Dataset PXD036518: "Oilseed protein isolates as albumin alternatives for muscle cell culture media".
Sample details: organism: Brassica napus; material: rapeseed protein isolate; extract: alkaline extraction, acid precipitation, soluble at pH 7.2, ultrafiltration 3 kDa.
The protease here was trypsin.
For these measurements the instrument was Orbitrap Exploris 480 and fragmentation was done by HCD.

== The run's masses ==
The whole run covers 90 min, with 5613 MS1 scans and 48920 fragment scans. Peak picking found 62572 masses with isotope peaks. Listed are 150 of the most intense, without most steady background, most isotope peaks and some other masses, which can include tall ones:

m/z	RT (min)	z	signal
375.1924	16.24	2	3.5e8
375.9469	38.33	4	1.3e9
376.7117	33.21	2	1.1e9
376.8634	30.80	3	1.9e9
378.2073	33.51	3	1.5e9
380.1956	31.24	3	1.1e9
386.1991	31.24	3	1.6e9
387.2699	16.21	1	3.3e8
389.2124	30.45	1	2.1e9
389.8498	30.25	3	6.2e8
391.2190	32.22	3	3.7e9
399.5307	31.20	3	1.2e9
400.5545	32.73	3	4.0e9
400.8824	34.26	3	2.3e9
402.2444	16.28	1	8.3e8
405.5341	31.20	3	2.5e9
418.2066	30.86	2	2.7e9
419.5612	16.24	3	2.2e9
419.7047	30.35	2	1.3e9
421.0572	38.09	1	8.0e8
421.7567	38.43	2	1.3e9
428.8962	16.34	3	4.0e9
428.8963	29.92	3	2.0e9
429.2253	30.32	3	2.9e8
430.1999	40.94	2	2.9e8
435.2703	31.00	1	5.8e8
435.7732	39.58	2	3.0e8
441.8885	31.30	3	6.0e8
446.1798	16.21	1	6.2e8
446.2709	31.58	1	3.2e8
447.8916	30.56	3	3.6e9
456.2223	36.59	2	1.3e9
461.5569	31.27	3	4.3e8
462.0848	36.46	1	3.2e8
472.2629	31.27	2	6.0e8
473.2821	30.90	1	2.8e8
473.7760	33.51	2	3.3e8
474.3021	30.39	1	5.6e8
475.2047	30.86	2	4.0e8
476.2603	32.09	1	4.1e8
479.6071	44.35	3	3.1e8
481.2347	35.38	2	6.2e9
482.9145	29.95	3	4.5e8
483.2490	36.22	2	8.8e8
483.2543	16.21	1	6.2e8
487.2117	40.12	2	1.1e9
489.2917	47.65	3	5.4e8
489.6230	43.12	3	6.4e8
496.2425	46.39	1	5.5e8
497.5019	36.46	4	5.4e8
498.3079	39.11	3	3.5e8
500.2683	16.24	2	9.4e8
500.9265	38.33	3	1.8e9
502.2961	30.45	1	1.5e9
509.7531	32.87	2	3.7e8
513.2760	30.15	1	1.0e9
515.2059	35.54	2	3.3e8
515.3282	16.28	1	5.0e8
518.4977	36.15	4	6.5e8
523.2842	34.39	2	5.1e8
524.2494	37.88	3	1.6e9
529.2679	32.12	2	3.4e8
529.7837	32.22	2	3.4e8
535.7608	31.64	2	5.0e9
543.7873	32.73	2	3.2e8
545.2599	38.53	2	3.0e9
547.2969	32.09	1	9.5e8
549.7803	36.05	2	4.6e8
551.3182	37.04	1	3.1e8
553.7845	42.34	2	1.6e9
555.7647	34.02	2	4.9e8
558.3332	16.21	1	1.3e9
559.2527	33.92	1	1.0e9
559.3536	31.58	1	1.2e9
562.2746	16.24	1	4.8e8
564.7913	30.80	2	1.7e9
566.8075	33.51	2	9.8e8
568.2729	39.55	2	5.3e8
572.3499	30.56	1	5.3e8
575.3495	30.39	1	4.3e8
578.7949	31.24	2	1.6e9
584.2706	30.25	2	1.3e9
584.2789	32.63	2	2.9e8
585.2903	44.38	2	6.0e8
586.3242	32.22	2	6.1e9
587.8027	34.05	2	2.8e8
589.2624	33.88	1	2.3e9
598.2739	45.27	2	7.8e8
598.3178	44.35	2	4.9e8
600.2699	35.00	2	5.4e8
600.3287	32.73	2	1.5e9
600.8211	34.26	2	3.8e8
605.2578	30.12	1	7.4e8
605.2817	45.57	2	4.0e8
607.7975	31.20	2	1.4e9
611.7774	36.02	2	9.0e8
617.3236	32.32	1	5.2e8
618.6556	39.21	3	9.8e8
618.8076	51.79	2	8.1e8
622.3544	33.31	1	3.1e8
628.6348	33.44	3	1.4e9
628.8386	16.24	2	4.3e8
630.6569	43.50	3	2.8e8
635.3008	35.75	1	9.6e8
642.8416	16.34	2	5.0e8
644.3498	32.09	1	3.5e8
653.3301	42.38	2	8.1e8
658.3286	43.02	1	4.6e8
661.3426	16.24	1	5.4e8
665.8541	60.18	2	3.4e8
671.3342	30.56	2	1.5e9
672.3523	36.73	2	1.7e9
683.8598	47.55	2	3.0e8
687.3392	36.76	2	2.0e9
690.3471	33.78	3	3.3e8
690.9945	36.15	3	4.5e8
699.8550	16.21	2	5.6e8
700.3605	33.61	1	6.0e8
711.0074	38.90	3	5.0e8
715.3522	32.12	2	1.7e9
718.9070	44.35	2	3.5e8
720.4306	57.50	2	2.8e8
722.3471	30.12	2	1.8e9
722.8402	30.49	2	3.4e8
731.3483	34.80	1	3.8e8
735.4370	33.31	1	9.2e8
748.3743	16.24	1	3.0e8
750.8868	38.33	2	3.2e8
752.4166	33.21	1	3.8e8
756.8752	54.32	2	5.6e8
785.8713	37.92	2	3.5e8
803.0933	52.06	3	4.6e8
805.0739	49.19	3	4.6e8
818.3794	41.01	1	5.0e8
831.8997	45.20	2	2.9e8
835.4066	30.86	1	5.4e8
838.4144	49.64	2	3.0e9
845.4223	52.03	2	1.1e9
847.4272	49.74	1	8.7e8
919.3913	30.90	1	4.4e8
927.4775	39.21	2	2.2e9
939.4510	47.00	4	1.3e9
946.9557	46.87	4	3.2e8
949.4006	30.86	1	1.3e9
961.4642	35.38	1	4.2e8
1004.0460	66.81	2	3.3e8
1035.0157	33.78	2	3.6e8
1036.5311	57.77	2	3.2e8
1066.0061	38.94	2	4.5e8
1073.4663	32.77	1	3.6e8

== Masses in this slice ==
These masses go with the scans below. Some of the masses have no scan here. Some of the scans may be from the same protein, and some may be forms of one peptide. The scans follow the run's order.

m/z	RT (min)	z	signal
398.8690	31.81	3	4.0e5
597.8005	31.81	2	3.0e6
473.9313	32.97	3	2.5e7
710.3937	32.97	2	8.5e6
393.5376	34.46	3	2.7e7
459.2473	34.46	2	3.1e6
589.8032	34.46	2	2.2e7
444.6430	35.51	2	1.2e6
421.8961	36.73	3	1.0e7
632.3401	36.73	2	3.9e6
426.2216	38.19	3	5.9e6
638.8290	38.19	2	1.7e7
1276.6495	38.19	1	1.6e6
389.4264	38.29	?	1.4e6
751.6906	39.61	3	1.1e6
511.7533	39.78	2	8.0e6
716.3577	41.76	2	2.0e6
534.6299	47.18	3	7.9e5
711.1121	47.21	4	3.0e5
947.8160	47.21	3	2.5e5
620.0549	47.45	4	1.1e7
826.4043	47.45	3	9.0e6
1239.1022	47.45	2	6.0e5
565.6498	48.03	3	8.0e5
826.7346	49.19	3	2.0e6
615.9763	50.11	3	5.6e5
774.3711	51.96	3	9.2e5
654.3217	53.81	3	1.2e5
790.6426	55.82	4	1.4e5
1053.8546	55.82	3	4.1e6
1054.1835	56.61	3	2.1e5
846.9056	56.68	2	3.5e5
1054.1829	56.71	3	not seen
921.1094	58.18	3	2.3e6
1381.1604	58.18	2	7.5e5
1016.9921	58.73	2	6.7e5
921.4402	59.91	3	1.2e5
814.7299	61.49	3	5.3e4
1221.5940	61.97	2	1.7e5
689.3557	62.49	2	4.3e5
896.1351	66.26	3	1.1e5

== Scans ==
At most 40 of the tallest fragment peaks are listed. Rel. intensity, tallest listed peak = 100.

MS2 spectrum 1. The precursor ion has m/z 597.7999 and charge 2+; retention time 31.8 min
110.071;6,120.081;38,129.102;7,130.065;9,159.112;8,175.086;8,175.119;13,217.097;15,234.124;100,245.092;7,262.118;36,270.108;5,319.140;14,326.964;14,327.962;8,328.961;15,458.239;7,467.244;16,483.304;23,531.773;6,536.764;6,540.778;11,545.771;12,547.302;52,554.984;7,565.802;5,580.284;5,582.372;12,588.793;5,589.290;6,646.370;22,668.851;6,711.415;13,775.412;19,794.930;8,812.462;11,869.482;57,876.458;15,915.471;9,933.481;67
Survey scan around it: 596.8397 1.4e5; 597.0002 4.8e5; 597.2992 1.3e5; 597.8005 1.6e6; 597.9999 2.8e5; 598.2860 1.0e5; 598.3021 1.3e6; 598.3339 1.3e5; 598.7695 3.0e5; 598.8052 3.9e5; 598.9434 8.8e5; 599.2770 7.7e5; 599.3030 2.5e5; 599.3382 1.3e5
Candidate: NFGTEVPM[Oxidation]KR
Chance of being right: 99%
Explained peaks:
120.081: imm F
175.119: y_1
234.124: a_2
245.092: b_2-NH3
262.118: b_2
319.140: b_3
458.239: y_8-H2O++
467.244: y_8++
483.304: y_4-CH4SO
531.773: y_9-H2O++
540.778: y_9++
547.302: y_4
565.802: precursor-CH4SO++
582.372: y_5-CH4SO
588.793: precursor-H2O++
589.290: precursor-NH3++
646.370: y_5
711.415: y_6-CH4SO
775.412: y_6
812.462: y_7-CH4SO
869.482: y_8-CH4SO
876.458: y_7
915.471: y_8-H2O
933.481: y_8

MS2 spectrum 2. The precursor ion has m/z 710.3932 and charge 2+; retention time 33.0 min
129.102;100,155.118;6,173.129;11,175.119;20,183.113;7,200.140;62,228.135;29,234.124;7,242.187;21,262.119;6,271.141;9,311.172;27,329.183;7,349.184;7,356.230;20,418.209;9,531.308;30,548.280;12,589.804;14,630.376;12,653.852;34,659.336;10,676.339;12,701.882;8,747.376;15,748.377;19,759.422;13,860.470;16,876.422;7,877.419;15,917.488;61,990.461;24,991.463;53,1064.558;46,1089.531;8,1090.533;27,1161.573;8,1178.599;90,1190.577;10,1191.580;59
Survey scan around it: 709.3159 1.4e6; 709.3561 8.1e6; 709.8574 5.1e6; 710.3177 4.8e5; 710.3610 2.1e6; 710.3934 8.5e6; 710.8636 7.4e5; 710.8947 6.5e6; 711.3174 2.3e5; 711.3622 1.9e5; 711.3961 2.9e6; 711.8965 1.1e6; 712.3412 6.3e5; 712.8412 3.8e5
Candidate: IKNFGTEVPMKR
Chance of being right: 99%
Explained peaks:
175.119: y_1
234.124: NF-CO internal
242.187: b_2
262.119: NF internal
356.230: b_3
531.308: y_4
589.804: y_10++
630.376: y_5
653.852: y_11++
701.882: precursor-NH3++
759.422: y_6
860.470: y_7
917.488: y_8
1064.558: y_9
1161.573: y_10-NH3
1178.599: y_10
Looks chimeric with: NITVNEAQAQSSR [z=2] - b_2 228.135, b_3 329.183, y_3 349.184, y_5 548.280, y_6 676.339, y_7 747.376, y_8 876.422, y_9 990.461, y_10 1089.531, y_11 1190.577

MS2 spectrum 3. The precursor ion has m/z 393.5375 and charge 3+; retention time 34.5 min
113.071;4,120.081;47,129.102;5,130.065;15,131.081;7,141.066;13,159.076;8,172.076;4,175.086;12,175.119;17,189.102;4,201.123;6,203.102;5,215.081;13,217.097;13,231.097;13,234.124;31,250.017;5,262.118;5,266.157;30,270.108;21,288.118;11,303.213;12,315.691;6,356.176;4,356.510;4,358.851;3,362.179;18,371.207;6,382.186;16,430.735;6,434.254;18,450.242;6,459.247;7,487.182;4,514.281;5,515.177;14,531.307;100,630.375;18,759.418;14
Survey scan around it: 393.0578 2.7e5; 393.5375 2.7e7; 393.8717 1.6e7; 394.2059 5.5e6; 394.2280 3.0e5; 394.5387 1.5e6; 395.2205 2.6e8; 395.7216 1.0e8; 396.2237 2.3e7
Relative to scan 1, this peptide measures about 15.99 Da lighter. Shared peaks include that scan's b_2 and y_1. Moved by the same mass, divided by the ion's charge: scan 1's y_4 to 531.307, y_5 to 630.375, y_6 to 759.418, y_8++ to 459.247.
Candidate: NFGTEVPMKR
Chance of being right: 99%
Explained peaks:
120.081: imm F
131.081: GT-CO internal
141.066: GT-H2O internal
159.076: GT internal
175.119: y_1
203.102: TE-CO internal
231.097: TE internal
234.124: a_2
262.118: b_2
266.157: y_4++
270.108: GTE-H2O internal
288.118: GTE internal
303.213: y_2
315.691: y_5++
371.207: y_6-H2O++
430.735: y_7++
434.254: y_3
450.242: y_8-H2O++
459.247: y_8++
514.281: y_4-NH3
531.307: y_4
630.375: y_5
759.418: y_6

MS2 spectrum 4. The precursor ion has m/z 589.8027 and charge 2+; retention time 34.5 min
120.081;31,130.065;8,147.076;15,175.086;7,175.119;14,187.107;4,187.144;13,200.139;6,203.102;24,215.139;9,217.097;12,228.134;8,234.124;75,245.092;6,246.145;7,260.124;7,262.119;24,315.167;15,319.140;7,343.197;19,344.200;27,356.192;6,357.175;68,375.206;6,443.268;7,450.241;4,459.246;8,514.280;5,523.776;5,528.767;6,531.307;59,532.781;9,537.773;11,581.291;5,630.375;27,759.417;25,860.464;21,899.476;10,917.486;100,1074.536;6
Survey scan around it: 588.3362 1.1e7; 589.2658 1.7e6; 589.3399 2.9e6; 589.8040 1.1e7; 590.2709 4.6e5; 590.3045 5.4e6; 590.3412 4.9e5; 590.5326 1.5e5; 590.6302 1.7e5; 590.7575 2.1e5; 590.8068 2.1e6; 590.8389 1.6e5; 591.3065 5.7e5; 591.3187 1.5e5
The same neutral mass as scan 3, at another charge and at about the same time. Recurring here: scan 3's b_2, y_1, y_4, y_5, y_6 and y_8++.
Candidate: NFGTEVPMKR
Chance of being right: 99%
Explained peaks:
120.081: imm F
175.119: y_1
234.124: a_2
245.092: b_2-NH3
262.119: b_2
319.140: b_3
450.241: y_8-H2O++
459.246: y_8++
514.280: y_4-NH3
523.776: y_9-H2O++
531.307: y_4
532.781: y_9++
581.291: precursor-NH3++
630.375: y_5
759.417: y_6
860.464: y_7
899.476: y_8-H2O
917.486: y_8

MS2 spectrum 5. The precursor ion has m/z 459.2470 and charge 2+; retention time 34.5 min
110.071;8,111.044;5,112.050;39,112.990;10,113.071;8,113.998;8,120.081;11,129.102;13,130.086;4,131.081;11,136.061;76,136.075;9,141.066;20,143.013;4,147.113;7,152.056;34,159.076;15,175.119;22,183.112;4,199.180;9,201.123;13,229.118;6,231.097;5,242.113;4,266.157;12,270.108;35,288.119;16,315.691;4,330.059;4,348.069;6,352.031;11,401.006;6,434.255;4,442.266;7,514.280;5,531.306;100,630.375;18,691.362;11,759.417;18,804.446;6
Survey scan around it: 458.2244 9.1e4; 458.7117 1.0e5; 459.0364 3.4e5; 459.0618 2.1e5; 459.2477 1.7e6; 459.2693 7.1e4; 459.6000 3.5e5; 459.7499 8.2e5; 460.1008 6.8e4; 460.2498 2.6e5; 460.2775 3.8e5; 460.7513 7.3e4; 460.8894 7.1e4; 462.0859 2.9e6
Against scan 3, this peptide measures about 261.11 Da lighter. The two peak together, so the shorter may have broken off the longer in the ion source. Shared peaks include scan 3's y_1, y_3, y_4, y_4++, y_5, y_5++ and y_6.
Candidate: GTEVPMKR
Chance of being right: 99%
Explained peaks:
131.081: a_2
141.066: b_2-H2O
159.076: b_2
175.119: y_1
201.123: EV-CO internal
229.118: EV internal
231.097: TE internal
266.157: y_4++
270.108: b_3-H2O
288.119: b_3
315.691: y_5++
434.255: y_3
514.280: y_4-NH3
531.306: y_4
630.375: y_5
759.417: y_6

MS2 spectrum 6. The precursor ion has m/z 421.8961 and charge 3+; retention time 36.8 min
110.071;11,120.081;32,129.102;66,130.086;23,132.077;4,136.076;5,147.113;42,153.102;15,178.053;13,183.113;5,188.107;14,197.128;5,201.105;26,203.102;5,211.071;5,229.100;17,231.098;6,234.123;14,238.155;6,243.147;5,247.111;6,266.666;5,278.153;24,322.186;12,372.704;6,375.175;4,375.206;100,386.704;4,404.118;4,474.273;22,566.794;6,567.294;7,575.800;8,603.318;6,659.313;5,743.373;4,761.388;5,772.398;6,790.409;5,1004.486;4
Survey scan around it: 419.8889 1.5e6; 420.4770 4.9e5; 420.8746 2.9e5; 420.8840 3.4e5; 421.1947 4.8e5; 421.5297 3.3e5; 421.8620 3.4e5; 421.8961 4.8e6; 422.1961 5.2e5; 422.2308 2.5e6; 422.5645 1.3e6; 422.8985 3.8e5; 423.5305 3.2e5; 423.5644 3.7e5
Compared with scan 2, the neutral mass is about 156.11 Da lighter. Shifted by that mass, divided by the ion's charge: that scan's y_4 to 375.206 (y_3 here), y_5 to 474.273 (y_4 here), y_6 to 603.318 (y_5 here), y_8 to 761.388 (y_7 here), y_11++ to 575.800 (y_10++ here).
Candidate: IKNFGTEVPMK
Chance of being right: 99%
Explained peaks:
120.081: imm F
129.102: y_1-H2O
130.086: y_1-NH3
147.113: y_1
188.107: y_3++
197.128: VP internal
201.105: PM-CO internal
203.102: TE-CO internal
229.100: PM internal
231.098: TE internal
243.147: b_4-H2O++
278.153: y_2
375.206: y_3
386.704: b_7-H2O++
474.273: y_4
566.794: y_10-H2O++
567.294: y_10-H2O++ 13C
575.800: y_10++
603.318: y_5
743.373: y_7-H2O
761.388: y_7
772.398: b_7-H2O
790.409: b_7
1004.486: y_9-H2O

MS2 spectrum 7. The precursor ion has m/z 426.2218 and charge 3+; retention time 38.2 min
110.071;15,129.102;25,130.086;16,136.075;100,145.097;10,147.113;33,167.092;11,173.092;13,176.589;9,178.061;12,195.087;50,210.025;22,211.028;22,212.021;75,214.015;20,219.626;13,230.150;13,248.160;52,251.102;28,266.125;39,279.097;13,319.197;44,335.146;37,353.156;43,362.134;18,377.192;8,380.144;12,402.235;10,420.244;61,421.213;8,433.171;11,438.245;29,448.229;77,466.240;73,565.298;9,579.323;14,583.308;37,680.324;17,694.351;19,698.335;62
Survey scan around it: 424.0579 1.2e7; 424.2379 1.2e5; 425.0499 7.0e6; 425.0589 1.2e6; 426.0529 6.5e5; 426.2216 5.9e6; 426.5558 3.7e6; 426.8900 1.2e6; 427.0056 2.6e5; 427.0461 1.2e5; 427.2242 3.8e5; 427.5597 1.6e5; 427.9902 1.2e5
Candidate: GHASLLDYTATK
Chance of being right: 99%
Explained peaks:
110.071: imm H
129.102: y_1-H2O
130.086: y_1-NH3
136.075: imm Y
145.097: TA-CO internal
147.113: y_1
167.092: a_2
173.092: TA internal
195.087: b_2
230.150: y_2-H2O
248.160: y_2
251.102: DY-CO internal
266.125: b_3
279.097: DY internal
319.197: y_3
335.146: b_4-H2O
353.156: b_4
362.134: DYT-H2O internal
380.144: DYT internal
402.235: y_4-H2O
420.244: y_4
438.245: a_5
448.229: b_5-H2O
466.240: b_5
565.298: y_5-H2O
579.323: b_6
583.308: y_5
680.324: y_6-H2O
694.351: b_7
698.335: y_6

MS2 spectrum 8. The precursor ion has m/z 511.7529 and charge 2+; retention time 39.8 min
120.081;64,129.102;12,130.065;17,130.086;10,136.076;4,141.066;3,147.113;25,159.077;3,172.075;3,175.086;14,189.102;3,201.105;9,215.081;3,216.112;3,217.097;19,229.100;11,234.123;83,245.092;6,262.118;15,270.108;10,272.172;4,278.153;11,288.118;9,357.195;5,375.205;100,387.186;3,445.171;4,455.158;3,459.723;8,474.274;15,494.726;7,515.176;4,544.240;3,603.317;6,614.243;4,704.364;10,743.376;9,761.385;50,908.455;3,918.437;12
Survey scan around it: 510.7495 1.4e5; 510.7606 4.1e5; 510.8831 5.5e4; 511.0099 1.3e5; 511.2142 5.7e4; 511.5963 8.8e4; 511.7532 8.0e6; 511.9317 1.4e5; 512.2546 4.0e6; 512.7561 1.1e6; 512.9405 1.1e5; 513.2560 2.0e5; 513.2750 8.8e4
Compared with scan 3, this peptide measures about 156.10 Da lighter. The peaks in common include scan 3's b_2. Shifted by that mass: that scan's y_2 to 147.113 (y_1 here), y_3 to 278.153 (y_2 here), y_4 to 375.205 (y_3 here), y_5 to 474.274 (y_4 here), y_6 to 603.317 (y_5 here).
Candidate: NFGTEVPMK
Chance of being right: 99%
Explained peaks:
120.081: imm F
129.102: y_1-H2O
130.086: y_1-NH3
141.066: GT-H2O internal
147.113: y_1
159.077: GT internal
201.105: PM-CO internal
229.100: PM internal
234.123: a_2
245.092: b_2-NH3
262.118: b_2
270.108: GTE-H2O internal
278.153: y_2
288.118: GTE internal
357.195: y_3-H2O
375.205: y_3
387.186: GTEV internal
474.274: y_4
603.317: y_5
704.364: y_6
743.376: y_7-H2O
761.385: y_7
908.455: y_8

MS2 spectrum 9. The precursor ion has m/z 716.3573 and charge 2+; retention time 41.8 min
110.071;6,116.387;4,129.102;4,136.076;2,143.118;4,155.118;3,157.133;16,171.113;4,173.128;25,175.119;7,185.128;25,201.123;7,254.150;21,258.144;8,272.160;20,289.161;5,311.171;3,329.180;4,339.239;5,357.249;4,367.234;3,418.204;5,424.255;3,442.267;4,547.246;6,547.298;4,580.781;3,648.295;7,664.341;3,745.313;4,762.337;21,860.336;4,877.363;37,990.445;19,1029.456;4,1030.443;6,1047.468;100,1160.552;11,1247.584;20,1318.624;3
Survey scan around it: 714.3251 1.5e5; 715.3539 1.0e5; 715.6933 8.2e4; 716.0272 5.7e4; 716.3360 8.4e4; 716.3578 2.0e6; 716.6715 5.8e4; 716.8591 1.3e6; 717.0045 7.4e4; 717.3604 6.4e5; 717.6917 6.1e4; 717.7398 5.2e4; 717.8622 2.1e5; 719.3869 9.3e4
Candidate: LASIGLDNTEENR
Chance of being right: 99%
Explained peaks:
143.118: IG-CO internal
157.133: a_2
171.113: IG internal
173.128: SI-CO internal
175.119: y_1
185.128: b_2
201.123: SI internal
254.150: b_3-H2O
258.144: SIG internal
272.160: b_3
289.161: y_2
329.180: ASIG internal
367.234: b_4-H2O
418.204: y_3
424.255: b_5-H2O
442.267: b_5
547.246: y_4
580.781: y_10++
648.295: y_5
745.313: y_6-NH3
762.337: y_6
860.336: y_7-NH3
877.363: y_7
990.445: y_8
1029.456: y_9-H2O
1030.443: y_9-NH3
1047.468: y_9
1160.552: y_10
1247.584: y_11
1318.624: y_12

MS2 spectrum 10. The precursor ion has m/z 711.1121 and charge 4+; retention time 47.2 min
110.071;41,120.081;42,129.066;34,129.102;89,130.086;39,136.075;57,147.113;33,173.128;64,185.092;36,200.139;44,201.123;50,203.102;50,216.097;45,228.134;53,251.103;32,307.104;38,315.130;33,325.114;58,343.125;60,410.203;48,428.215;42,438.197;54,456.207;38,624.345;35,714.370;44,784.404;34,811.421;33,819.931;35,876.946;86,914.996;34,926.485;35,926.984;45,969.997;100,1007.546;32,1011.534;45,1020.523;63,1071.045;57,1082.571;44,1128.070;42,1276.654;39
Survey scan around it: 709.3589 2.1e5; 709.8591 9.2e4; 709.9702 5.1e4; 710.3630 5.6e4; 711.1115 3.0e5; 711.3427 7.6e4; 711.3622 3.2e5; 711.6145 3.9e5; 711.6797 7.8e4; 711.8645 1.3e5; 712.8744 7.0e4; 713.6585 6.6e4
Candidate: EGSSIINTTSVNAYKGHASLLDYTATK
Chance of being right: 99%
Explained peaks:
110.071: imm H
129.102: y_1-H2O
130.086: y_1-NH3
136.075: imm Y
147.113: y_1
173.128: SI-CO internal
185.092: TT-H2O internal
200.139: IN-CO internal
201.123: SI internal
203.102: TT internal
216.097: NT internal
228.134: IN internal
343.125: b_4-H2O
456.207: b_5-H2O
714.370: y_20+++
784.404: y_14++
811.421: y_7
819.931: y_15++
876.946: y_16++
926.485: y_17++
926.984: y_17++ 13C
969.997: y_18++
1011.534: y_9
1020.523: y_19++
1071.045: y_20++
1082.571: y_10
1128.070: y_21++
1276.654: y_12

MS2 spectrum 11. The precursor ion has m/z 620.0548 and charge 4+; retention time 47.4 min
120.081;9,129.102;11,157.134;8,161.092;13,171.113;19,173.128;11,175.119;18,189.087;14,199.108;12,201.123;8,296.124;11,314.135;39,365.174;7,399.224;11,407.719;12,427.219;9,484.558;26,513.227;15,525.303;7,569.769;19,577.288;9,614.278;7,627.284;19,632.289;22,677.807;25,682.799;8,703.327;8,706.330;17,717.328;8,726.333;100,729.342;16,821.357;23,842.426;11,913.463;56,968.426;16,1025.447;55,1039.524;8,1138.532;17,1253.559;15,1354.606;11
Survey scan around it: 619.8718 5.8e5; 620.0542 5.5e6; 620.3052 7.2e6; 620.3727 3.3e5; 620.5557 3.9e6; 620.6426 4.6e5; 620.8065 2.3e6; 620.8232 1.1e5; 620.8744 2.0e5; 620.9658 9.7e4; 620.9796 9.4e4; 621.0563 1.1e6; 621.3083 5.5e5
Candidate: TSEAKDPIAIPTDLGFDENC[Carbamidomethyl]KR
Chance of being right: 99%
Explained peaks:
120.081: imm F
161.092: a_2
171.113: LG internal
175.119: y_1
189.087: b_2
199.108: PT internal
296.124: PTD-H2O internal
314.135: PTD internal
365.174: b_7++
427.219: IPTD internal
484.558: y_12+++
513.227: y_8++
569.769: y_9++
577.288: y_4
614.278: b_6-H2O
627.284: y_10++
632.289: b_6
677.807: y_11++
706.330: y_5
717.328: y_12-H2O++
726.333: y_12++
729.342: b_7
821.357: y_6
842.426: b_8
913.463: b_9
968.426: y_7
1025.447: y_8
1138.532: y_9
1253.559: y_10
1354.606: y_11

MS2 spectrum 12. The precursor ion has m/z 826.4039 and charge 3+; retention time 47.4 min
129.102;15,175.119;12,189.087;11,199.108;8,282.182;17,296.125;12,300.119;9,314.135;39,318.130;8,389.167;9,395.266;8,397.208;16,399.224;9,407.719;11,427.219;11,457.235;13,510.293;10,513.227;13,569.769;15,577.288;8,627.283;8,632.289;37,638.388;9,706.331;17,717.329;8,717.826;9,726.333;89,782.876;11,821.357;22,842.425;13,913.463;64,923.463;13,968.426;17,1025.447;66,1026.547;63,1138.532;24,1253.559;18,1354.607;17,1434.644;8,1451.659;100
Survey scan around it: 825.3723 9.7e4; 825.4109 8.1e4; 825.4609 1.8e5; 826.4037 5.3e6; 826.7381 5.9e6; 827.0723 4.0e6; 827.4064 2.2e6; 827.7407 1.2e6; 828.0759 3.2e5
The same neutral mass as scan 11, in a different charge state and at about the same time. The peaks in common include scan 11's y_8, y_8++, y_9, y_9++, y_10, y_10++, y_11 and y_12++.
Candidate: TSEAKDPIAIPTDLGFDENC[Carbamidomethyl]KR
Chance of being right: 99%
Explained peaks:
175.119: y_1
189.087: b_2
199.108: PT internal
282.182: PIA internal
296.125: PTD-H2O internal
300.119: b_3-H2O
314.135: PTD internal
318.130: b_3
389.167: b_4
395.266: PIAI internal
397.208: DPIA internal
427.219: IPTD internal
457.235: b_9++
513.227: y_8++
569.769: y_9++
577.288: y_4
627.283: y_10++
632.289: b_6
706.331: y_5
717.329: y_12-H2O++
717.826: y_12-NH3++
726.333: y_12++
782.876: y_13++
821.357: y_6
842.425: b_8
913.463: b_9
923.463: y_16++
968.426: y_7
1025.447: y_8
1026.547: b_10
1138.532: y_9
1253.559: y_10
1354.607: y_11
1434.644: y_12-NH3
1451.659: y_12

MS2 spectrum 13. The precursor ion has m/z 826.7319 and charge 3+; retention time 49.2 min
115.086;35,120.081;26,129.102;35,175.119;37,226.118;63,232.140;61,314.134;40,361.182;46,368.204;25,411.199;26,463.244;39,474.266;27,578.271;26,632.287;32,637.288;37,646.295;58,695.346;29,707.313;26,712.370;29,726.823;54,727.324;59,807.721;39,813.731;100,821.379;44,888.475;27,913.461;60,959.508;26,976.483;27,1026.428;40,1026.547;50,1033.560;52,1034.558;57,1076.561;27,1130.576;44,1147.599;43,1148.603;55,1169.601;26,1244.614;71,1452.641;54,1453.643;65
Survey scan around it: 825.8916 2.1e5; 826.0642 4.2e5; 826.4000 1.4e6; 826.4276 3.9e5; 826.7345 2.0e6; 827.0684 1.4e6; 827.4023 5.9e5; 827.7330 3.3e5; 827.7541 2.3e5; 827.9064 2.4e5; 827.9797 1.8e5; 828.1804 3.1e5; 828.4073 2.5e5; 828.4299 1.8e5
Relative to scan 11, the neutral mass is about 0.98 Da heavier. Recurring here: that scan's b_6, b_9 and y_1. Shifted by that mass, divided by the ion's charge: scan 11's y_4 to 578.271, y_5 to 707.313, y_8 to 1026.428, y_12++ to 726.823.
Candidate: TSEAKDPIAIPTDLGFDEN[Deamidated]C[Carbamidomethyl]KR
Chance of being right: 90%
Explained peaks:
120.081: imm F
175.119: y_1
314.134: PTD internal
463.244: y_3
578.271: y_4
632.287: b_6
707.313: y_5
726.823: y_12++
727.324: y_12++ 13C
913.461: b_9
1026.428: y_8
1026.547: b_10
1452.641: y_12
1453.643: y_12 13C

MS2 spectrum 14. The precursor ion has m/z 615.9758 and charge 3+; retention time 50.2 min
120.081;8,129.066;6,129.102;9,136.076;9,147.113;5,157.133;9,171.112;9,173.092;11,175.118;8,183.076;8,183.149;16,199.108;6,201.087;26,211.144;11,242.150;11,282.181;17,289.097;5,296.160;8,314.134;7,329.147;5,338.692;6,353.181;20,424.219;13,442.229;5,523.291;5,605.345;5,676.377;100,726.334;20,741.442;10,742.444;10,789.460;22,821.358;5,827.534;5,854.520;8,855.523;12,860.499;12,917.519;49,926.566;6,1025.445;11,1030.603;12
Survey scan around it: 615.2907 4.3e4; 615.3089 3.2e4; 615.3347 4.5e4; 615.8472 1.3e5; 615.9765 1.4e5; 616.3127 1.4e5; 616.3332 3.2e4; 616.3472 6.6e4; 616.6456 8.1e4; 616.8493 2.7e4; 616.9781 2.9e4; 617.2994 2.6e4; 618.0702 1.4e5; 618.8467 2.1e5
Relative to scan 12, the neutral mass is about 631.28 Da lighter. The peaks in common include that scan's y_1, y_6, y_8 and y_12++. Moved by the same mass: that scan's b_8 to 211.144 (b_2 here), b_9 to 282.181 (b_3 here).
Candidate: PIAIPTDLGFDENC[Carbamidomethyl]KR
Chance of being right: 90%
Explained peaks:
120.081: imm F
175.118: y_1
183.149: a_2
211.144: b_2
282.181: b_3
314.134: PTD internal
726.334: y_12++
821.358: y_6
1025.445: y_8

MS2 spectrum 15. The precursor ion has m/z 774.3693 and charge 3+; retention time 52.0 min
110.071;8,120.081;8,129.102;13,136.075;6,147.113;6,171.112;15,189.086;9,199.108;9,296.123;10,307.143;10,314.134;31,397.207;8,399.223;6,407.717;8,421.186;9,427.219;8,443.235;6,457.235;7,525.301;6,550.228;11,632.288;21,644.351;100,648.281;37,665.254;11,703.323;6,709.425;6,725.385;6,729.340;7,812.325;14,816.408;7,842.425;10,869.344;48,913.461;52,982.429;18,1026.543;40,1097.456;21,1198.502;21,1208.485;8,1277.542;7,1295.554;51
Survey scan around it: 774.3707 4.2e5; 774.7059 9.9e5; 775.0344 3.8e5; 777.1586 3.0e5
Against scan 12, this peptide measures about 156.10 Da lighter. Recurring here: that scan's b_2, b_6, b_8, b_9, b_9++ and b_10. Shifted by that mass: scan 12's y_4 to 421.186 (y_3 here), y_5 to 550.228 (y_4 here), y_6 to 665.254 (y_5 here), y_7 to 812.325 (y_6 here), y_8 to 869.344 (y_7 here).
Candidate: TSEAKDPIAIPTDLGFDENC[Carbamidomethyl]K
Chance of being right: 99%
Explained peaks:
120.081: imm F
129.102: y_1-H2O
147.113: y_1
171.112: LG internal
189.086: b_2
199.108: PT internal
296.123: PTD-H2O internal
307.143: y_2
314.134: PTD internal
397.207: DPIA internal
421.186: y_3
427.219: IPTD internal
457.235: b_9++
550.228: y_4
632.288: b_6
648.281: y_11++
665.254: y_5
729.340: b_7
812.325: y_6
842.425: b_8
869.344: y_7
913.461: b_9
982.429: y_8
1026.543: b_10
1097.456: y_9
1198.502: y_10
1277.542: y_11-H2O
1295.554: y_11

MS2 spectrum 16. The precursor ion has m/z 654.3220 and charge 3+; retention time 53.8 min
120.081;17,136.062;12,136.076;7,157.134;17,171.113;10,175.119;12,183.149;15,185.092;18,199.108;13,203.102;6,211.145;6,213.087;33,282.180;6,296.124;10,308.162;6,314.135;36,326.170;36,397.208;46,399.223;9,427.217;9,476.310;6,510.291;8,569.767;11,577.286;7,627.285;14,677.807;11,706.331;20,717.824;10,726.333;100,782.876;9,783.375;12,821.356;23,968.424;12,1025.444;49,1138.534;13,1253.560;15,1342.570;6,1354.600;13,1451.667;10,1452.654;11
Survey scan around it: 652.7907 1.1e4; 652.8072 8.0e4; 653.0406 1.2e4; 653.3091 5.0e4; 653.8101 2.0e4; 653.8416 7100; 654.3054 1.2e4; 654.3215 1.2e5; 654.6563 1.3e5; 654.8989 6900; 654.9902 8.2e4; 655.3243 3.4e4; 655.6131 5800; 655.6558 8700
Relative to scan 14, the neutral mass is about 115.04 Da heavier. The peaks in common include that scan's y_1, y_6, y_8 and y_12++.
Candidate: DPIAIPTDLGFDENC[Carbamidomethyl]KR
Chance of being right: 99%
Explained peaks:
120.081: imm F
171.113: LG internal
175.119: y_1
183.149: PI-CO internal
185.092: a_2
199.108: PT internal
211.145: PI internal
213.087: b_2
282.180: PIA internal
296.124: PTD-H2O internal
308.162: b_3-H2O
314.135: PTD internal
326.170: b_3
397.208: b_4
427.217: IPTD internal
510.291: b_5
569.767: y_9++
577.286: y_4
627.285: y_10++
677.807: y_11++
706.331: y_5
717.824: y_12-NH3++
726.333: y_12++
782.876: y_13++
783.375: y_13++ 13C
821.356: y_6
968.424: y_7
1025.444: y_8
1138.534: y_9
1253.560: y_10
1354.600: y_11
1451.667: y_12

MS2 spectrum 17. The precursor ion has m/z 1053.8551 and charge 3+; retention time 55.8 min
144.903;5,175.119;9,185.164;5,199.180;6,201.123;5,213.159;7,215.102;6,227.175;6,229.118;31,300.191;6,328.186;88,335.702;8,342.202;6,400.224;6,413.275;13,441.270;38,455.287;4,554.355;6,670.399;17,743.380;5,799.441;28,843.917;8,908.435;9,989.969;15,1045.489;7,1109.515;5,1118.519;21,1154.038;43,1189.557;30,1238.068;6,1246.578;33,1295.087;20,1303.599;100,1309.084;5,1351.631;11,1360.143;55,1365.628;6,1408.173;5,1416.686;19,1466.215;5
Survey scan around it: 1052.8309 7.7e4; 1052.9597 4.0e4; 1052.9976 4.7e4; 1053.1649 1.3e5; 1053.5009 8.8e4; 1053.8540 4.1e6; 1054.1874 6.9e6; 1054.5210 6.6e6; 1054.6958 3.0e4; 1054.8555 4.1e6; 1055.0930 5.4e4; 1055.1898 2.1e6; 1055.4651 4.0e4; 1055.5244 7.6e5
Candidate: IDVLINNAAEQYESNSIEEIDEPRLER
Chance of being right: 99%
Explained peaks:
175.119: y_1
185.164: VL-CO internal
199.180: LI-CO internal
201.123: a_2
213.159: VL internal
215.102: DV internal
227.175: LI internal
229.118: b_2
300.191: a_3
328.186: b_3
335.702: y_5++
400.224: y_6++
413.275: a_4
441.270: b_4
554.355: b_5
670.399: y_5
743.380: y_12++
799.441: y_6
843.917: y_14++
908.435: y_15++
989.969: y_16++
1045.489: y_17-NH3++
1109.515: y_18-H2O++
1118.519: y_18++
1154.038: y_19++
1189.557: y_20++
1238.068: y_21-NH3++
1246.578: y_21++
1295.087: y_22-NH3++
1303.599: y_22++
1351.631: y_23-NH3++
1360.143: y_23++
1408.173: y_24-NH3++
1416.686: y_24++
1466.215: y_25++

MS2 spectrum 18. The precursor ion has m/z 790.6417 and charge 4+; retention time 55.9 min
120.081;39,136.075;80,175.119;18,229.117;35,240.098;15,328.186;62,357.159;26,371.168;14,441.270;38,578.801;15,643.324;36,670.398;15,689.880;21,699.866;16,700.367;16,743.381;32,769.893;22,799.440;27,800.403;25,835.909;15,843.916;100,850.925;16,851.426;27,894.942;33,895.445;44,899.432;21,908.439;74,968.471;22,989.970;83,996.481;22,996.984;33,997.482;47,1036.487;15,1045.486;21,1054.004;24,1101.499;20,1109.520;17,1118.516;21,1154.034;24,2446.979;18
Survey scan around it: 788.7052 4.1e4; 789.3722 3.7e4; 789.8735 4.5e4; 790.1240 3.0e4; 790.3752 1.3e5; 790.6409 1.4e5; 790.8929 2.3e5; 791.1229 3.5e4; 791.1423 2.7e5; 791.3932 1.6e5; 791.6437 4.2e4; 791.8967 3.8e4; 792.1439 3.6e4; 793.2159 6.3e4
The same neutral mass as scan 17, in a different charge state and at about the same time. Recurring here: that scan's y_5, y_6, y_12++, y_14++, y_15++, y_16++, y_18++ and y_19++.
Candidate: IDVLINNAAEQYESNSIEEIDEPRLER
Chance of being right: 99%
Explained peaks:
136.075: imm Y
175.119: y_1
229.117: b_2
328.186: b_3
371.168: NNAA internal
441.270: b_4
578.801: y_9++
643.324: y_10++
670.398: y_5
699.866: y_11++
700.367: y_11++ 13C
743.381: y_12++
799.440: y_6
800.403: y_13++
843.916: y_14++
899.432: y_15-H2O++
908.439: y_15++
989.970: y_16++
1045.486: y_17-NH3++
1054.004: y_17++
1109.520: y_18-H2O++
1118.516: y_18++
1154.034: y_19++

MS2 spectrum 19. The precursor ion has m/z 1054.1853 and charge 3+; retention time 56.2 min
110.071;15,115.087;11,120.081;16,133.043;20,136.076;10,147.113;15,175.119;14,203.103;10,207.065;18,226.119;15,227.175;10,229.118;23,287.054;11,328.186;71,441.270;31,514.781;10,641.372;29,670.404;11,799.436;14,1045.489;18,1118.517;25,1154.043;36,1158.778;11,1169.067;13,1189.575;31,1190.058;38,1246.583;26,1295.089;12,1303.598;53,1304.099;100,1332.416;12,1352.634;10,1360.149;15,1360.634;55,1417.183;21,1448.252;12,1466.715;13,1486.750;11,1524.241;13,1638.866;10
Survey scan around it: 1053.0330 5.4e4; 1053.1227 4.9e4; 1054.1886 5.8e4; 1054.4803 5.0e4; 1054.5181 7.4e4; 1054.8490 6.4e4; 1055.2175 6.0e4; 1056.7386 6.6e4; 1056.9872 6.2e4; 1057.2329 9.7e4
Against scan 17, the neutral mass is about 0.99 Da heavier. Shared peaks include scan 17's b_4, y_1, y_5, y_6, y_18++, y_19++, y_20++ and y_21++. Moved by the same mass, divided by the ion's charge: that scan's y_22++ to 1304.099, y_23++ to 1360.634, y_24++ to 1417.183, y_25++ to 1466.715.
Candidate: IDVLIN[Deamidated]NAAEQYESNSIEEIDEPRLER
Chance of being right: 85%
Explained peaks:
136.076: imm Y
175.119: y_1
227.175: LI internal
229.118: b_2
328.186: b_3
441.270: b_4
670.404: y_5
799.436: y_6
1045.489: y_17-NH3++
1118.517: y_18++
1154.043: y_19++
1189.575: y_20++
1246.583: y_21++
1295.089: y_22-H2O++
1304.099: y_22++
1360.634: y_23++
1417.183: y_24++
1466.715: y_25++
1524.241: y_26++

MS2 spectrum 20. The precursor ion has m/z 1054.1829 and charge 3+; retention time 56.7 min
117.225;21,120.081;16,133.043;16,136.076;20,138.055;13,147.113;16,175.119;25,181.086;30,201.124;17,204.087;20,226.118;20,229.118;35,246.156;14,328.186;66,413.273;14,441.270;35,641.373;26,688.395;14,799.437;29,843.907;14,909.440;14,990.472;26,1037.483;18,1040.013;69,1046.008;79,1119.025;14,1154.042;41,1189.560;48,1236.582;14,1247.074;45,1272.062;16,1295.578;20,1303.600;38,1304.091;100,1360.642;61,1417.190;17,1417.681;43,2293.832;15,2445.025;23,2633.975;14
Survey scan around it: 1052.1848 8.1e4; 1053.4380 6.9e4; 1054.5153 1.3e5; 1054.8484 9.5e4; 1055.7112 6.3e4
Same precursor as scan 19. A modification may sit on another residue here, which would move the fragments between the two sites. Recurring here: scan 19's b_4, y_1, y_6, y_19++, y_20++, y_22++, y_23++ and y_24++.
Candidate: IDVLINN[Deamidated]AAEQYESNSIEEIDEPRLER
Chance of being right: 85%
Explained peaks:
136.076: imm Y
175.119: y_1
201.124: a_2
229.118: b_2
328.186: b_3
413.273: a_4
441.270: b_4
799.437: y_6
1154.042: y_19++
1189.560: y_20++
1247.074: y_21++
1295.578: y_22-NH3++
1304.091: y_22++
1360.642: y_23++
1417.190: y_24++
1417.681: y_24++ 13C

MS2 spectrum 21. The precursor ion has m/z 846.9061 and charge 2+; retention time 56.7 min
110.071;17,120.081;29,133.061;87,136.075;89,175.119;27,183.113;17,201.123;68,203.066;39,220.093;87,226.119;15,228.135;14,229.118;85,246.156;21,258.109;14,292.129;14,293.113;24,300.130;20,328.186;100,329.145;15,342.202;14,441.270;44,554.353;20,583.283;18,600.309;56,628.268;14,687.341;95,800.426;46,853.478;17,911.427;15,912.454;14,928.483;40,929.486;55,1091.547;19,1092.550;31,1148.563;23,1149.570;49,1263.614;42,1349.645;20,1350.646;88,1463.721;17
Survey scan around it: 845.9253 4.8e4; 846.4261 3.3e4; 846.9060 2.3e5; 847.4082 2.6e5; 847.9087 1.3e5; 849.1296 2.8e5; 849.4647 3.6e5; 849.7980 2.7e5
Compared with scan 18, this peptide measures about 1466.74 Da lighter. Shared peaks include that scan's b_2, b_3 and b_4.
Candidate: IDVLINNAAEQYESN
Chance of being right: 99%
Explained peaks:
133.061: y_1
136.075: imm Y
201.123: a_2
203.066: y_2-NH3
220.093: y_2
228.135: IN internal
229.118: b_2
258.109: EQ internal
292.129: QY internal
293.113: YE internal
300.130: NNA internal
328.186: b_3
329.145: AEQ internal
441.270: b_4
554.353: b_5
853.478: b_8

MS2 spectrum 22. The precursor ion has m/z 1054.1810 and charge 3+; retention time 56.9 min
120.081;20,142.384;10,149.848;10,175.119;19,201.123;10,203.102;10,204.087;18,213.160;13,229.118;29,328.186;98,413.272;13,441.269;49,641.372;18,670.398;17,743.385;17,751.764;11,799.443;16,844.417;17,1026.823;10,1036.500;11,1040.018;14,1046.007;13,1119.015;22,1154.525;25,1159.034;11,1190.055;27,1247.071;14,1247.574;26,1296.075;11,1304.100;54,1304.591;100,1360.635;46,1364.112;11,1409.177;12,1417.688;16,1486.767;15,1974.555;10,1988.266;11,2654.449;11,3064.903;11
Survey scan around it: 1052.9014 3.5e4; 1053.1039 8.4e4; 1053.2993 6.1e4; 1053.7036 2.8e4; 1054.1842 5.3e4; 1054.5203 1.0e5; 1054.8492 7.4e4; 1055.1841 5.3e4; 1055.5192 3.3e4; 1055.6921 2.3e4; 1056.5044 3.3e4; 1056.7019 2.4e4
The same precursor as scan 20 and at about the same time. A modification may sit on another residue here, which would move the fragments between the two sites. The peaks in common include scan 20's b_2, b_3, b_4, y_1, y_6, y_21++, y_22++ and y_23++.
Candidate: IDVLINNAAEQYESN[Deamidated]SIEEIDEPRLER
Chance of being right: 95%
Explained peaks:
175.119: y_1
201.123: a_2
213.160: VL internal
229.118: b_2
328.186: b_3
413.272: a_4
441.269: b_4
670.398: y_5
743.385: y_12++
799.443: y_6
844.417: y_14++
1119.015: y_18++
1154.525: y_19++
1190.055: y_20++
1247.071: y_21++
1247.574: y_21++ 13C
1304.100: y_22++
1304.591: y_22++ 13C
1360.635: y_23++

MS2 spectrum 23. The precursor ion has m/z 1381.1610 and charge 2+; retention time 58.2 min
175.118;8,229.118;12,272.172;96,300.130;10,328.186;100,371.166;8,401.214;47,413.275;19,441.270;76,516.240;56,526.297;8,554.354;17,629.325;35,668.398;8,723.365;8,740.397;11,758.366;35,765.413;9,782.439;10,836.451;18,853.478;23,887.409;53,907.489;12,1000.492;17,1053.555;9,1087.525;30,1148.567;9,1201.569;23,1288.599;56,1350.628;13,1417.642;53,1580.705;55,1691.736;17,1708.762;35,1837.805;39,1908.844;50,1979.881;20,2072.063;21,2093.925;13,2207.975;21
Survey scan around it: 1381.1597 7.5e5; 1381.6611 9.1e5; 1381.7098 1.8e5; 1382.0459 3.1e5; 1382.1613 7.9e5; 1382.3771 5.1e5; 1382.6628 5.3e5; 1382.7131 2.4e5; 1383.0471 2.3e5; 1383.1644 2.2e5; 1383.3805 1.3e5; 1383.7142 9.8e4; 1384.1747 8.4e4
Relative to scan 18, the neutral mass is about 398.23 Da lighter. Shared peaks include scan 18's b_2, b_3, b_4 and y_1. Shifted by that mass: that scan's y_5 to 272.172 (y_2 here), y_6 to 401.214 (y_3 here).
Candidate: IDVLINNAAEQYESNSIEEIDEPR
Chance of being right: 99%
Explained peaks:
175.118: y_1
229.118: b_2
272.172: y_2
300.130: NNA internal
328.186: b_3
371.166: NNAA internal
401.214: y_3
413.275: a_4
441.270: b_4
516.240: y_4
554.354: b_5
629.325: y_5
668.398: b_6
758.366: y_6
765.413: b_7-NH3
782.439: b_7
836.451: b_8-NH3
853.478: b_8
887.409: y_7
907.489: b_9-NH3
1000.492: y_8
1053.555: b_10
1087.525: y_9
1201.569: y_10
1288.599: y_11
1417.642: y_12
1580.705: y_13
1691.736: y_14-NH3
1708.762: y_14
1837.805: y_15
1908.844: y_16
1979.881: y_17
2093.925: y_18
2207.975: y_19

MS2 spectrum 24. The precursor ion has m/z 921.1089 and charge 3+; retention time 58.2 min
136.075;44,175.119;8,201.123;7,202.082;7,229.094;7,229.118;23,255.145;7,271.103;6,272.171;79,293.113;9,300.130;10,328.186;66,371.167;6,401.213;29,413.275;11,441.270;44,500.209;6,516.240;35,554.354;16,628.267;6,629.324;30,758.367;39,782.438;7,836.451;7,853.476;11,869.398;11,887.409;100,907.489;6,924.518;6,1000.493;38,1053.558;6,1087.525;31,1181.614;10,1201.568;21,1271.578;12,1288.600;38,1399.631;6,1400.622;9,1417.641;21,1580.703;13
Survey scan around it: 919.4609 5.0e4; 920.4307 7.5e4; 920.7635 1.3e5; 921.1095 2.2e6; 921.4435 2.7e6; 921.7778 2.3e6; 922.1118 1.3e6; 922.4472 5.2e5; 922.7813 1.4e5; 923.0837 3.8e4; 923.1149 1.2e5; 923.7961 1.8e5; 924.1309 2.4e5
The same neutral mass as scan 23, at another charge and at about the same time. Recurring here: scan 23's y_6, y_7, y_8, y_9, y_10, y_11, y_12 and y_13.
Candidate: IDVLINNAAEQYESNSIEEIDEPR
Chance of being right: 99%
Explained peaks:
136.075: imm Y
175.119: y_1
201.123: a_2
202.082: SN internal
229.094: NN internal
229.118: b_2
255.145: y_2-NH3
272.171: y_2
293.113: YE internal
300.130: NNA internal
328.186: b_3
371.167: NNAA internal
401.213: y_3
413.275: a_4
441.270: b_4
516.240: y_4
554.354: b_5
629.324: y_5
758.367: y_6
782.438: b_7
836.451: b_8-NH3
853.476: b_8
869.398: y_7-H2O
887.409: y_7
907.489: b_9-NH3
924.518: b_9
1000.493: y_8
1053.558: b_10
1087.525: y_9
1181.614: b_11
1201.568: y_10
1271.578: y_11-NH3
1288.600: y_11
1399.631: y_12-H2O
1400.622: y_12-NH3
1417.641: y_12
1580.703: y_13

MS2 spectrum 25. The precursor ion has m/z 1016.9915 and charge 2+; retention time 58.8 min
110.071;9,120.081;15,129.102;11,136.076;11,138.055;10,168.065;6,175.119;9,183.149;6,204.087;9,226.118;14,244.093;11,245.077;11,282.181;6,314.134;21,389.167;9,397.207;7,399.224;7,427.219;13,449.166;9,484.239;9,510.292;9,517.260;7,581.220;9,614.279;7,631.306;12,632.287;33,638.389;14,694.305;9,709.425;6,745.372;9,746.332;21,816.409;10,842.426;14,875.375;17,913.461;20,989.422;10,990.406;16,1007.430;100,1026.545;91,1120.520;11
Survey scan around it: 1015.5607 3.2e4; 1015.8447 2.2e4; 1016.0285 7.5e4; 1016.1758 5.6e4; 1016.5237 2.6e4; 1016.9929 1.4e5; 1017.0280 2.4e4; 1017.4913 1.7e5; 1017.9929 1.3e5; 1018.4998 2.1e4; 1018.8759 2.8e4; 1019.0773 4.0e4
Relative to scan 15, this peptide measures about 288.12 Da lighter. Recurring here: that scan's b_6, b_8, b_9 and b_10. Shifted by that mass: that scan's y_7 to 581.220 (y_5 here), y_8 to 694.305 (y_6 here), y_11 to 1007.430 (y_9 here).
Candidate: TSEAKDPIAIPTDLGFDEN
Chance of being right: 90%
Explained peaks:
120.081: imm F
244.093: y_2-H2O
245.077: y_2-NH3
282.181: PIA internal
314.134: PTD internal
389.167: b_4
397.207: DPIA internal
427.219: IPTD internal
449.166: GFDE internal
484.239: PTDLG internal
517.260: b_5
581.220: y_5
614.279: b_6-H2O
631.306: PTDLGF internal
632.287: b_6
694.305: y_6
842.426: b_8
913.461: b_9
989.422: y_9-H2O
990.406: y_9-NH3
1007.430: y_9
1026.545: b_10
1120.520: y_10

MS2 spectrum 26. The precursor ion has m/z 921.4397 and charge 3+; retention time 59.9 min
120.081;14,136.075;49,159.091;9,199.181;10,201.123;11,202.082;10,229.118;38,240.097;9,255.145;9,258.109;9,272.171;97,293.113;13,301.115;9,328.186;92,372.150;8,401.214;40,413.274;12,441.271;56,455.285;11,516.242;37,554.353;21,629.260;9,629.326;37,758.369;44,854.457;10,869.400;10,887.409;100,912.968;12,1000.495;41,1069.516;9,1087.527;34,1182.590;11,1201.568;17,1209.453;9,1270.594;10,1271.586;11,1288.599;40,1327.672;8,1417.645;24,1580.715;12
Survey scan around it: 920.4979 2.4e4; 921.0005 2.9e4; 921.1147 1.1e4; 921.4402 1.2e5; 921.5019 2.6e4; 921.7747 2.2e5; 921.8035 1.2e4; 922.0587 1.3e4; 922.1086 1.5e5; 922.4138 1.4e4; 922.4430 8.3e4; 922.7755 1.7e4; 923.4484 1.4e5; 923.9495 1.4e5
Against scan 23, this peptide measures about 0.99 Da heavier. The peaks in common include that scan's y_6, y_7, y_8, y_9, y_10, y_11, y_12 and y_13. Shifted by that mass: scan 23's b_8 to 854.457.
Candidate: IDVLINN[Deamidated]AAEQYESNSIEEIDEPR
Chance of being right: 50%
Other possibilities: IDVLIN[Deamidated]NAAEQYESNSIEEIDEPR 40%
The peaks do not settle the modification site.
Explained peaks (top candidate):
136.075: imm Y
201.123: a_2
202.082: SN internal
229.118: b_2
240.097: EQ-H2O internal
255.145: y_2-NH3
258.109: EQ internal
272.171: y_2
293.113: YE internal
301.115: NN[Deamidated]A internal
328.186: b_3
372.150: NN[Deamidated]AA internal
401.214: y_3
413.274: a_4
441.271: b_4
516.242: y_4
554.353: b_5
629.326: y_5
758.369: y_6
854.457: b_8
869.400: y_7-H2O
887.409: y_7
1000.495: y_8
1069.516: y_9-H2O
1087.527: y_9
1182.590: b_11
1201.568: y_10
1270.594: y_11-H2O
1271.586: y_11-NH3
1288.599: y_11
1417.645: y_12
1580.715: y_13

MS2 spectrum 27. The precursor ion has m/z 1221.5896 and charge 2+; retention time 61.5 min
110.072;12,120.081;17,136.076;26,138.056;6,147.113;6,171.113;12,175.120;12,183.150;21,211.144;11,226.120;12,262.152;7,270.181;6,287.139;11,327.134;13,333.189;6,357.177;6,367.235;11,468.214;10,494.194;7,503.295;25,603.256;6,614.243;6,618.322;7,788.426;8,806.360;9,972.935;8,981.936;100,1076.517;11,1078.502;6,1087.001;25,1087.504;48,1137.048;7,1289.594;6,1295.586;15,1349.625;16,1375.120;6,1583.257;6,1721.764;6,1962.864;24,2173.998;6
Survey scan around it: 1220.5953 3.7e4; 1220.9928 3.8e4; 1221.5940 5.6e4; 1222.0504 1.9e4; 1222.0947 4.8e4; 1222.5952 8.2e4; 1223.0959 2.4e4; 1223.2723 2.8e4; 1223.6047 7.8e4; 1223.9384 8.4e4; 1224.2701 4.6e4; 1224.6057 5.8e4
Candidate: GLVPLPGSNEESWC[Carbamidomethyl]QGLDGLASR
Chance of being right: 99%
Explained peaks:
171.113: b_2
175.120: y_1
183.150: PL-CO internal
211.144: PL internal
262.152: y_2
270.181: b_3
333.189: y_3
357.177: DGLA internal
367.235: b_4
503.295: y_5
614.243: PGSNEE internal
618.322: y_6
788.426: y_8
972.935: y_18-H2O++
981.936: y_18++
1076.517: y_10
1087.001: y_20++
1087.504: y_20++ 13C
1349.625: y_12
1721.764: y_15
1962.864: y_18

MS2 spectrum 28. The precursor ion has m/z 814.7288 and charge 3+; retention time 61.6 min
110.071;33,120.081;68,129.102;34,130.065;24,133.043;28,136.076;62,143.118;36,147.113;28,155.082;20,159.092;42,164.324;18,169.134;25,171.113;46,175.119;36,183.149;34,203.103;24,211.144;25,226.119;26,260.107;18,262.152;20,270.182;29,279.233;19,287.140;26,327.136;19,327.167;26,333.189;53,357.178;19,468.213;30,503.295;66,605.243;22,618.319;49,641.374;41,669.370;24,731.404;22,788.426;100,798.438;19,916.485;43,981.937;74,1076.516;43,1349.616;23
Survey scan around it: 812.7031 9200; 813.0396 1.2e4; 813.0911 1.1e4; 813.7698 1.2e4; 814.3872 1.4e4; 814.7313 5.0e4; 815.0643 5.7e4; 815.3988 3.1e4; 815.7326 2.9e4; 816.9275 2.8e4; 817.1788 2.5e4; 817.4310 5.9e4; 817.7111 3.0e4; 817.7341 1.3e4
The same neutral mass as scan 27, in a different charge state and at about the same time. The peaks in common include scan 27's y_2, y_3, y_5, y_6, y_8, y_10, y_12 and y_18++.
Candidate: GLVPLPGSNEESWC[Carbamidomethyl]QGLDGLASR
Chance of being right: 99%
Explained peaks:
133.043: imm C(cam)
143.118: a_2
155.082: PG internal
159.092: imm W
171.113: b_2
175.119: y_1
183.149: PL-CO internal
211.144: PL internal
262.152: y_2
270.182: b_3
333.189: y_3
357.178: DGLA internal
503.295: y_5
618.319: y_6
731.404: y_7
788.426: y_8
916.485: y_9
981.937: y_18++
1076.516: y_10
1349.616: y_12

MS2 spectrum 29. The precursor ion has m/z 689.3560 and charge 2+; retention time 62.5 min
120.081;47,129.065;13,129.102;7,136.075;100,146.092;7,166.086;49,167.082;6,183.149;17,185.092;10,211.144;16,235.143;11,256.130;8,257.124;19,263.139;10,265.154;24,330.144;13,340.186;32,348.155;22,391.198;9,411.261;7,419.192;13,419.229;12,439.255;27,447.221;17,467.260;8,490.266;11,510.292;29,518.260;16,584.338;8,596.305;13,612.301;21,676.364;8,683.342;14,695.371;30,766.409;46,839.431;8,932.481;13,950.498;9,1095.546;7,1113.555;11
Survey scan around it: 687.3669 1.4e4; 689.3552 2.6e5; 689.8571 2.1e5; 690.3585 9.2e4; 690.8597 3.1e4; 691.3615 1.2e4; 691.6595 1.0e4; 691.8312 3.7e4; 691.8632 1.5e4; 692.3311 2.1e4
Candidate: AGQPIEVAPSYVF
Chance of being right: 99%
Explained peaks:
120.081: imm F
129.065: b_2
136.075: imm Y
166.086: y_1
167.082: PS-H2O internal
183.149: PI-CO internal
185.092: PS internal
211.144: PI internal
235.143: YV-CO internal
256.130: APS internal
257.124: b_3
263.139: YV internal
265.154: y_2
330.144: PSY-H2O internal
340.186: PIE internal
348.155: PSY internal
419.192: APSY internal
439.255: PIEV internal
447.221: PSYV internal
467.260: b_5
510.292: PIEVA internal
596.305: b_6
612.301: y_5
683.342: y_6
695.371: b_7
766.409: b_8
932.481: b_10-H2O
950.498: b_10
1095.546: b_11-H2O
1113.555: b_11

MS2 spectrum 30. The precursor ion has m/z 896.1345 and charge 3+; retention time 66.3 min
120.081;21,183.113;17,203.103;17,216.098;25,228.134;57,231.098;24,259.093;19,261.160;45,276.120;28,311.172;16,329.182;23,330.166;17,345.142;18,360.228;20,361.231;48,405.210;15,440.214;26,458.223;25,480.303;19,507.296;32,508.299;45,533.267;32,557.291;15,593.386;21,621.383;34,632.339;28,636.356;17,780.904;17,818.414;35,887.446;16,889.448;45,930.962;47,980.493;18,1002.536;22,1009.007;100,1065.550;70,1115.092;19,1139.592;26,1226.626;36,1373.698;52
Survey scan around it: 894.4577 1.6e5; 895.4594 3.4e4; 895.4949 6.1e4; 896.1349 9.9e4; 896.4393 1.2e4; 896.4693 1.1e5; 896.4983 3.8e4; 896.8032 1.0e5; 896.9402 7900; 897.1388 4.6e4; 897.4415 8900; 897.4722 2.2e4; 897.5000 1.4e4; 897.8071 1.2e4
Candidate: LNTEVLGVSVDSVFSHLAWVQTER
Chance of being right: 99%
Explained peaks:
120.081: imm F
203.103: TE-CO internal
216.098: NT internal
228.134: b_2
231.098: TE internal
311.172: b_3-H2O
329.182: b_3
330.166: TEV internal
345.142: NTE internal
405.210: y_3
440.214: b_4-H2O
458.223: b_4
533.267: y_4
557.291: b_5
632.339: y_5
818.414: y_6
887.446: y_15++
889.448: y_7
930.962: y_16++
980.493: y_17++
1002.536: y_8
1009.007: y_18++
1065.550: y_19++
1115.092: y_20++
1139.592: y_9
1226.626: y_10
1373.698: y_11

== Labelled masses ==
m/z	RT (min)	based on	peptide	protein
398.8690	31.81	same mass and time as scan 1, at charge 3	NFGTEVPM[Oxidation]KR	hypothetical protein (A0A816RKC7)
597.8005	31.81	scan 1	NFGTEVPM[Oxidation]KR	hypothetical protein (A0A816RKC7)
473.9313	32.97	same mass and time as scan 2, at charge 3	IKNFGTEVPMKR	hypothetical protein (A0A816RKC7)
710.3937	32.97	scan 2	IKNFGTEVPMKR	hypothetical protein (A0A816RKC7)
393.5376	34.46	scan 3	NFGTEVPMKR	hypothetical protein (A0A816RKC7)
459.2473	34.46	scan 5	GTEVPMKR	hypothetical protein (A0A816RKC7)
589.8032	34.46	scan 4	NFGTEVPMKR	hypothetical protein (A0A816RKC7)
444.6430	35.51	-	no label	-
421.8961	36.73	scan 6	IKNFGTEVPMK	hypothetical protein (A0A816RKC7)
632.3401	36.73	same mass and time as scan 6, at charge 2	IKNFGTEVPMK	hypothetical protein (A0A816RKC7)
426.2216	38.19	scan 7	GHASLLDYTATK	hypothetical protein (A0A816RKC7)
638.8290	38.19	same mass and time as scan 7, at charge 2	GHASLLDYTATK	hypothetical protein (A0A816RKC7)
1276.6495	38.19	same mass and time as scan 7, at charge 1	GHASLLDYTATK	hypothetical protein (A0A816RKC7)
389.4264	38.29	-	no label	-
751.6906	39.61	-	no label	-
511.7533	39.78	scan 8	NFGTEVPMK	hypothetical protein (A0A816RKC7)
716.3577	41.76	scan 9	LASIGLDNTEENR	Fructose-bisphosphate aldolase (A0A078HKF7)
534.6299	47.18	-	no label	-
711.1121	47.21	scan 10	EGSSIINTTSVNAYKGHASLLDYTATK	hypothetical protein (A0A816RKC7)
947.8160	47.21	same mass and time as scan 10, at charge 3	EGSSIINTTSVNAYKGHASLLDYTATK	hypothetical protein (A0A816RKC7)
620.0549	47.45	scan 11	TSEAKDPIAIPTDLGFDENC[Carbamidomethyl]KR	hypothetical protein (A0A816RKC7)
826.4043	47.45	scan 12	TSEAKDPIAIPTDLGFDENC[Carbamidomethyl]KR	hypothetical protein (A0A816RKC7)
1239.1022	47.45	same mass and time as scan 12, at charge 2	TSEAKDPIAIPTDLGFDENC[Carbamidomethyl]KR	hypothetical protein (A0A816RKC7)
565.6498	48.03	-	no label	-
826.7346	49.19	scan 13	TSEAKDPIAIPTDLGFDEN[Deamidated]C[Carbamidomethyl]KR	hypothetical protein (A0A816RKC7)
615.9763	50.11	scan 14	PIAIPTDLGFDENC[Carbamidomethyl]KR	hypothetical protein (A0A816RKC7)
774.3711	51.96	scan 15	TSEAKDPIAIPTDLGFDENC[Carbamidomethyl]K	hypothetical protein (A0A816RKC7)
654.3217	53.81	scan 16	DPIAIPTDLGFDENC[Carbamidomethyl]KR	hypothetical protein (A0A816RKC7)
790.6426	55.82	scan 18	IDVLINNAAEQYESNSIEEIDEPRLER	hypothetical protein (A0A816RKC7)
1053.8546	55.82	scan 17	IDVLINNAAEQYESNSIEEIDEPRLER	hypothetical protein (A0A816RKC7)
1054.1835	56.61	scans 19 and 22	IDVLINNAAEQYESN[Deamidated]SIEEIDEPRLER	hypothetical protein (A0A816RKC7)
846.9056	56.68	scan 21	IDVLINNAAEQYESN	hypothetical protein (A0A816RKC7)
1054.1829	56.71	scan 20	IDVLINN[Deamidated]AAEQYESNSIEEIDEPRLER	hypothetical protein (A0A816RKC7)
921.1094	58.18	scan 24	IDVLINNAAEQYESNSIEEIDEPR	hypothetical protein (A0A816RKC7)
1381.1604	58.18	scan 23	IDVLINNAAEQYESNSIEEIDEPR	hypothetical protein (A0A816RKC7)
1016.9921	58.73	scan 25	TSEAKDPIAIPTDLGFDEN	hypothetical protein (A0A816RKC7)
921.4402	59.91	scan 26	IDVLINN[Deamidated]AAEQYESNSIEEIDEPR (site uncertain)	hypothetical protein (A0A816RKC7)
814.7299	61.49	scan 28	GLVPLPGSNEESWC[Carbamidomethyl]QGLDGLASR	Fructose-bisphosphate aldolase (A0A078HKF7)
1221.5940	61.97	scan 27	GLVPLPGSNEESWC[Carbamidomethyl]QGLDGLASR	Fructose-bisphosphate aldolase (A0A078HKF7)
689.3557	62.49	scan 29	AGQPIEVAPSYVF	hypothetical protein (A0A816RKC7)
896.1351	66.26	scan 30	LNTEVLGVSVDSVFSHLAWVQTER	thioredoxin-dependent peroxiredoxin (A0A817BQ72)

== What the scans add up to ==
- Scans 1, 2, 3, 4, 5, 6, 7, 8, 10, 11, 12, 13, 14, 15, 16, 17, 18, 19, 20, 21, 22, 23, 24, 25, 26 and 29: 16 peptides of hypothetical protein (DARMORV10_C01P34590.1, A0A816RKC7). These scans cover residues 101-122, 134-160, 182-208 and 251-275 of its 298 residues.
- Scans 9, 27 and 28: 2 peptides of Fructose-bisphosphate aldolase (BnaC02g33660D, A0A078HKF7). These scans cover residues 74-86 and 141-163 of its 389 residues.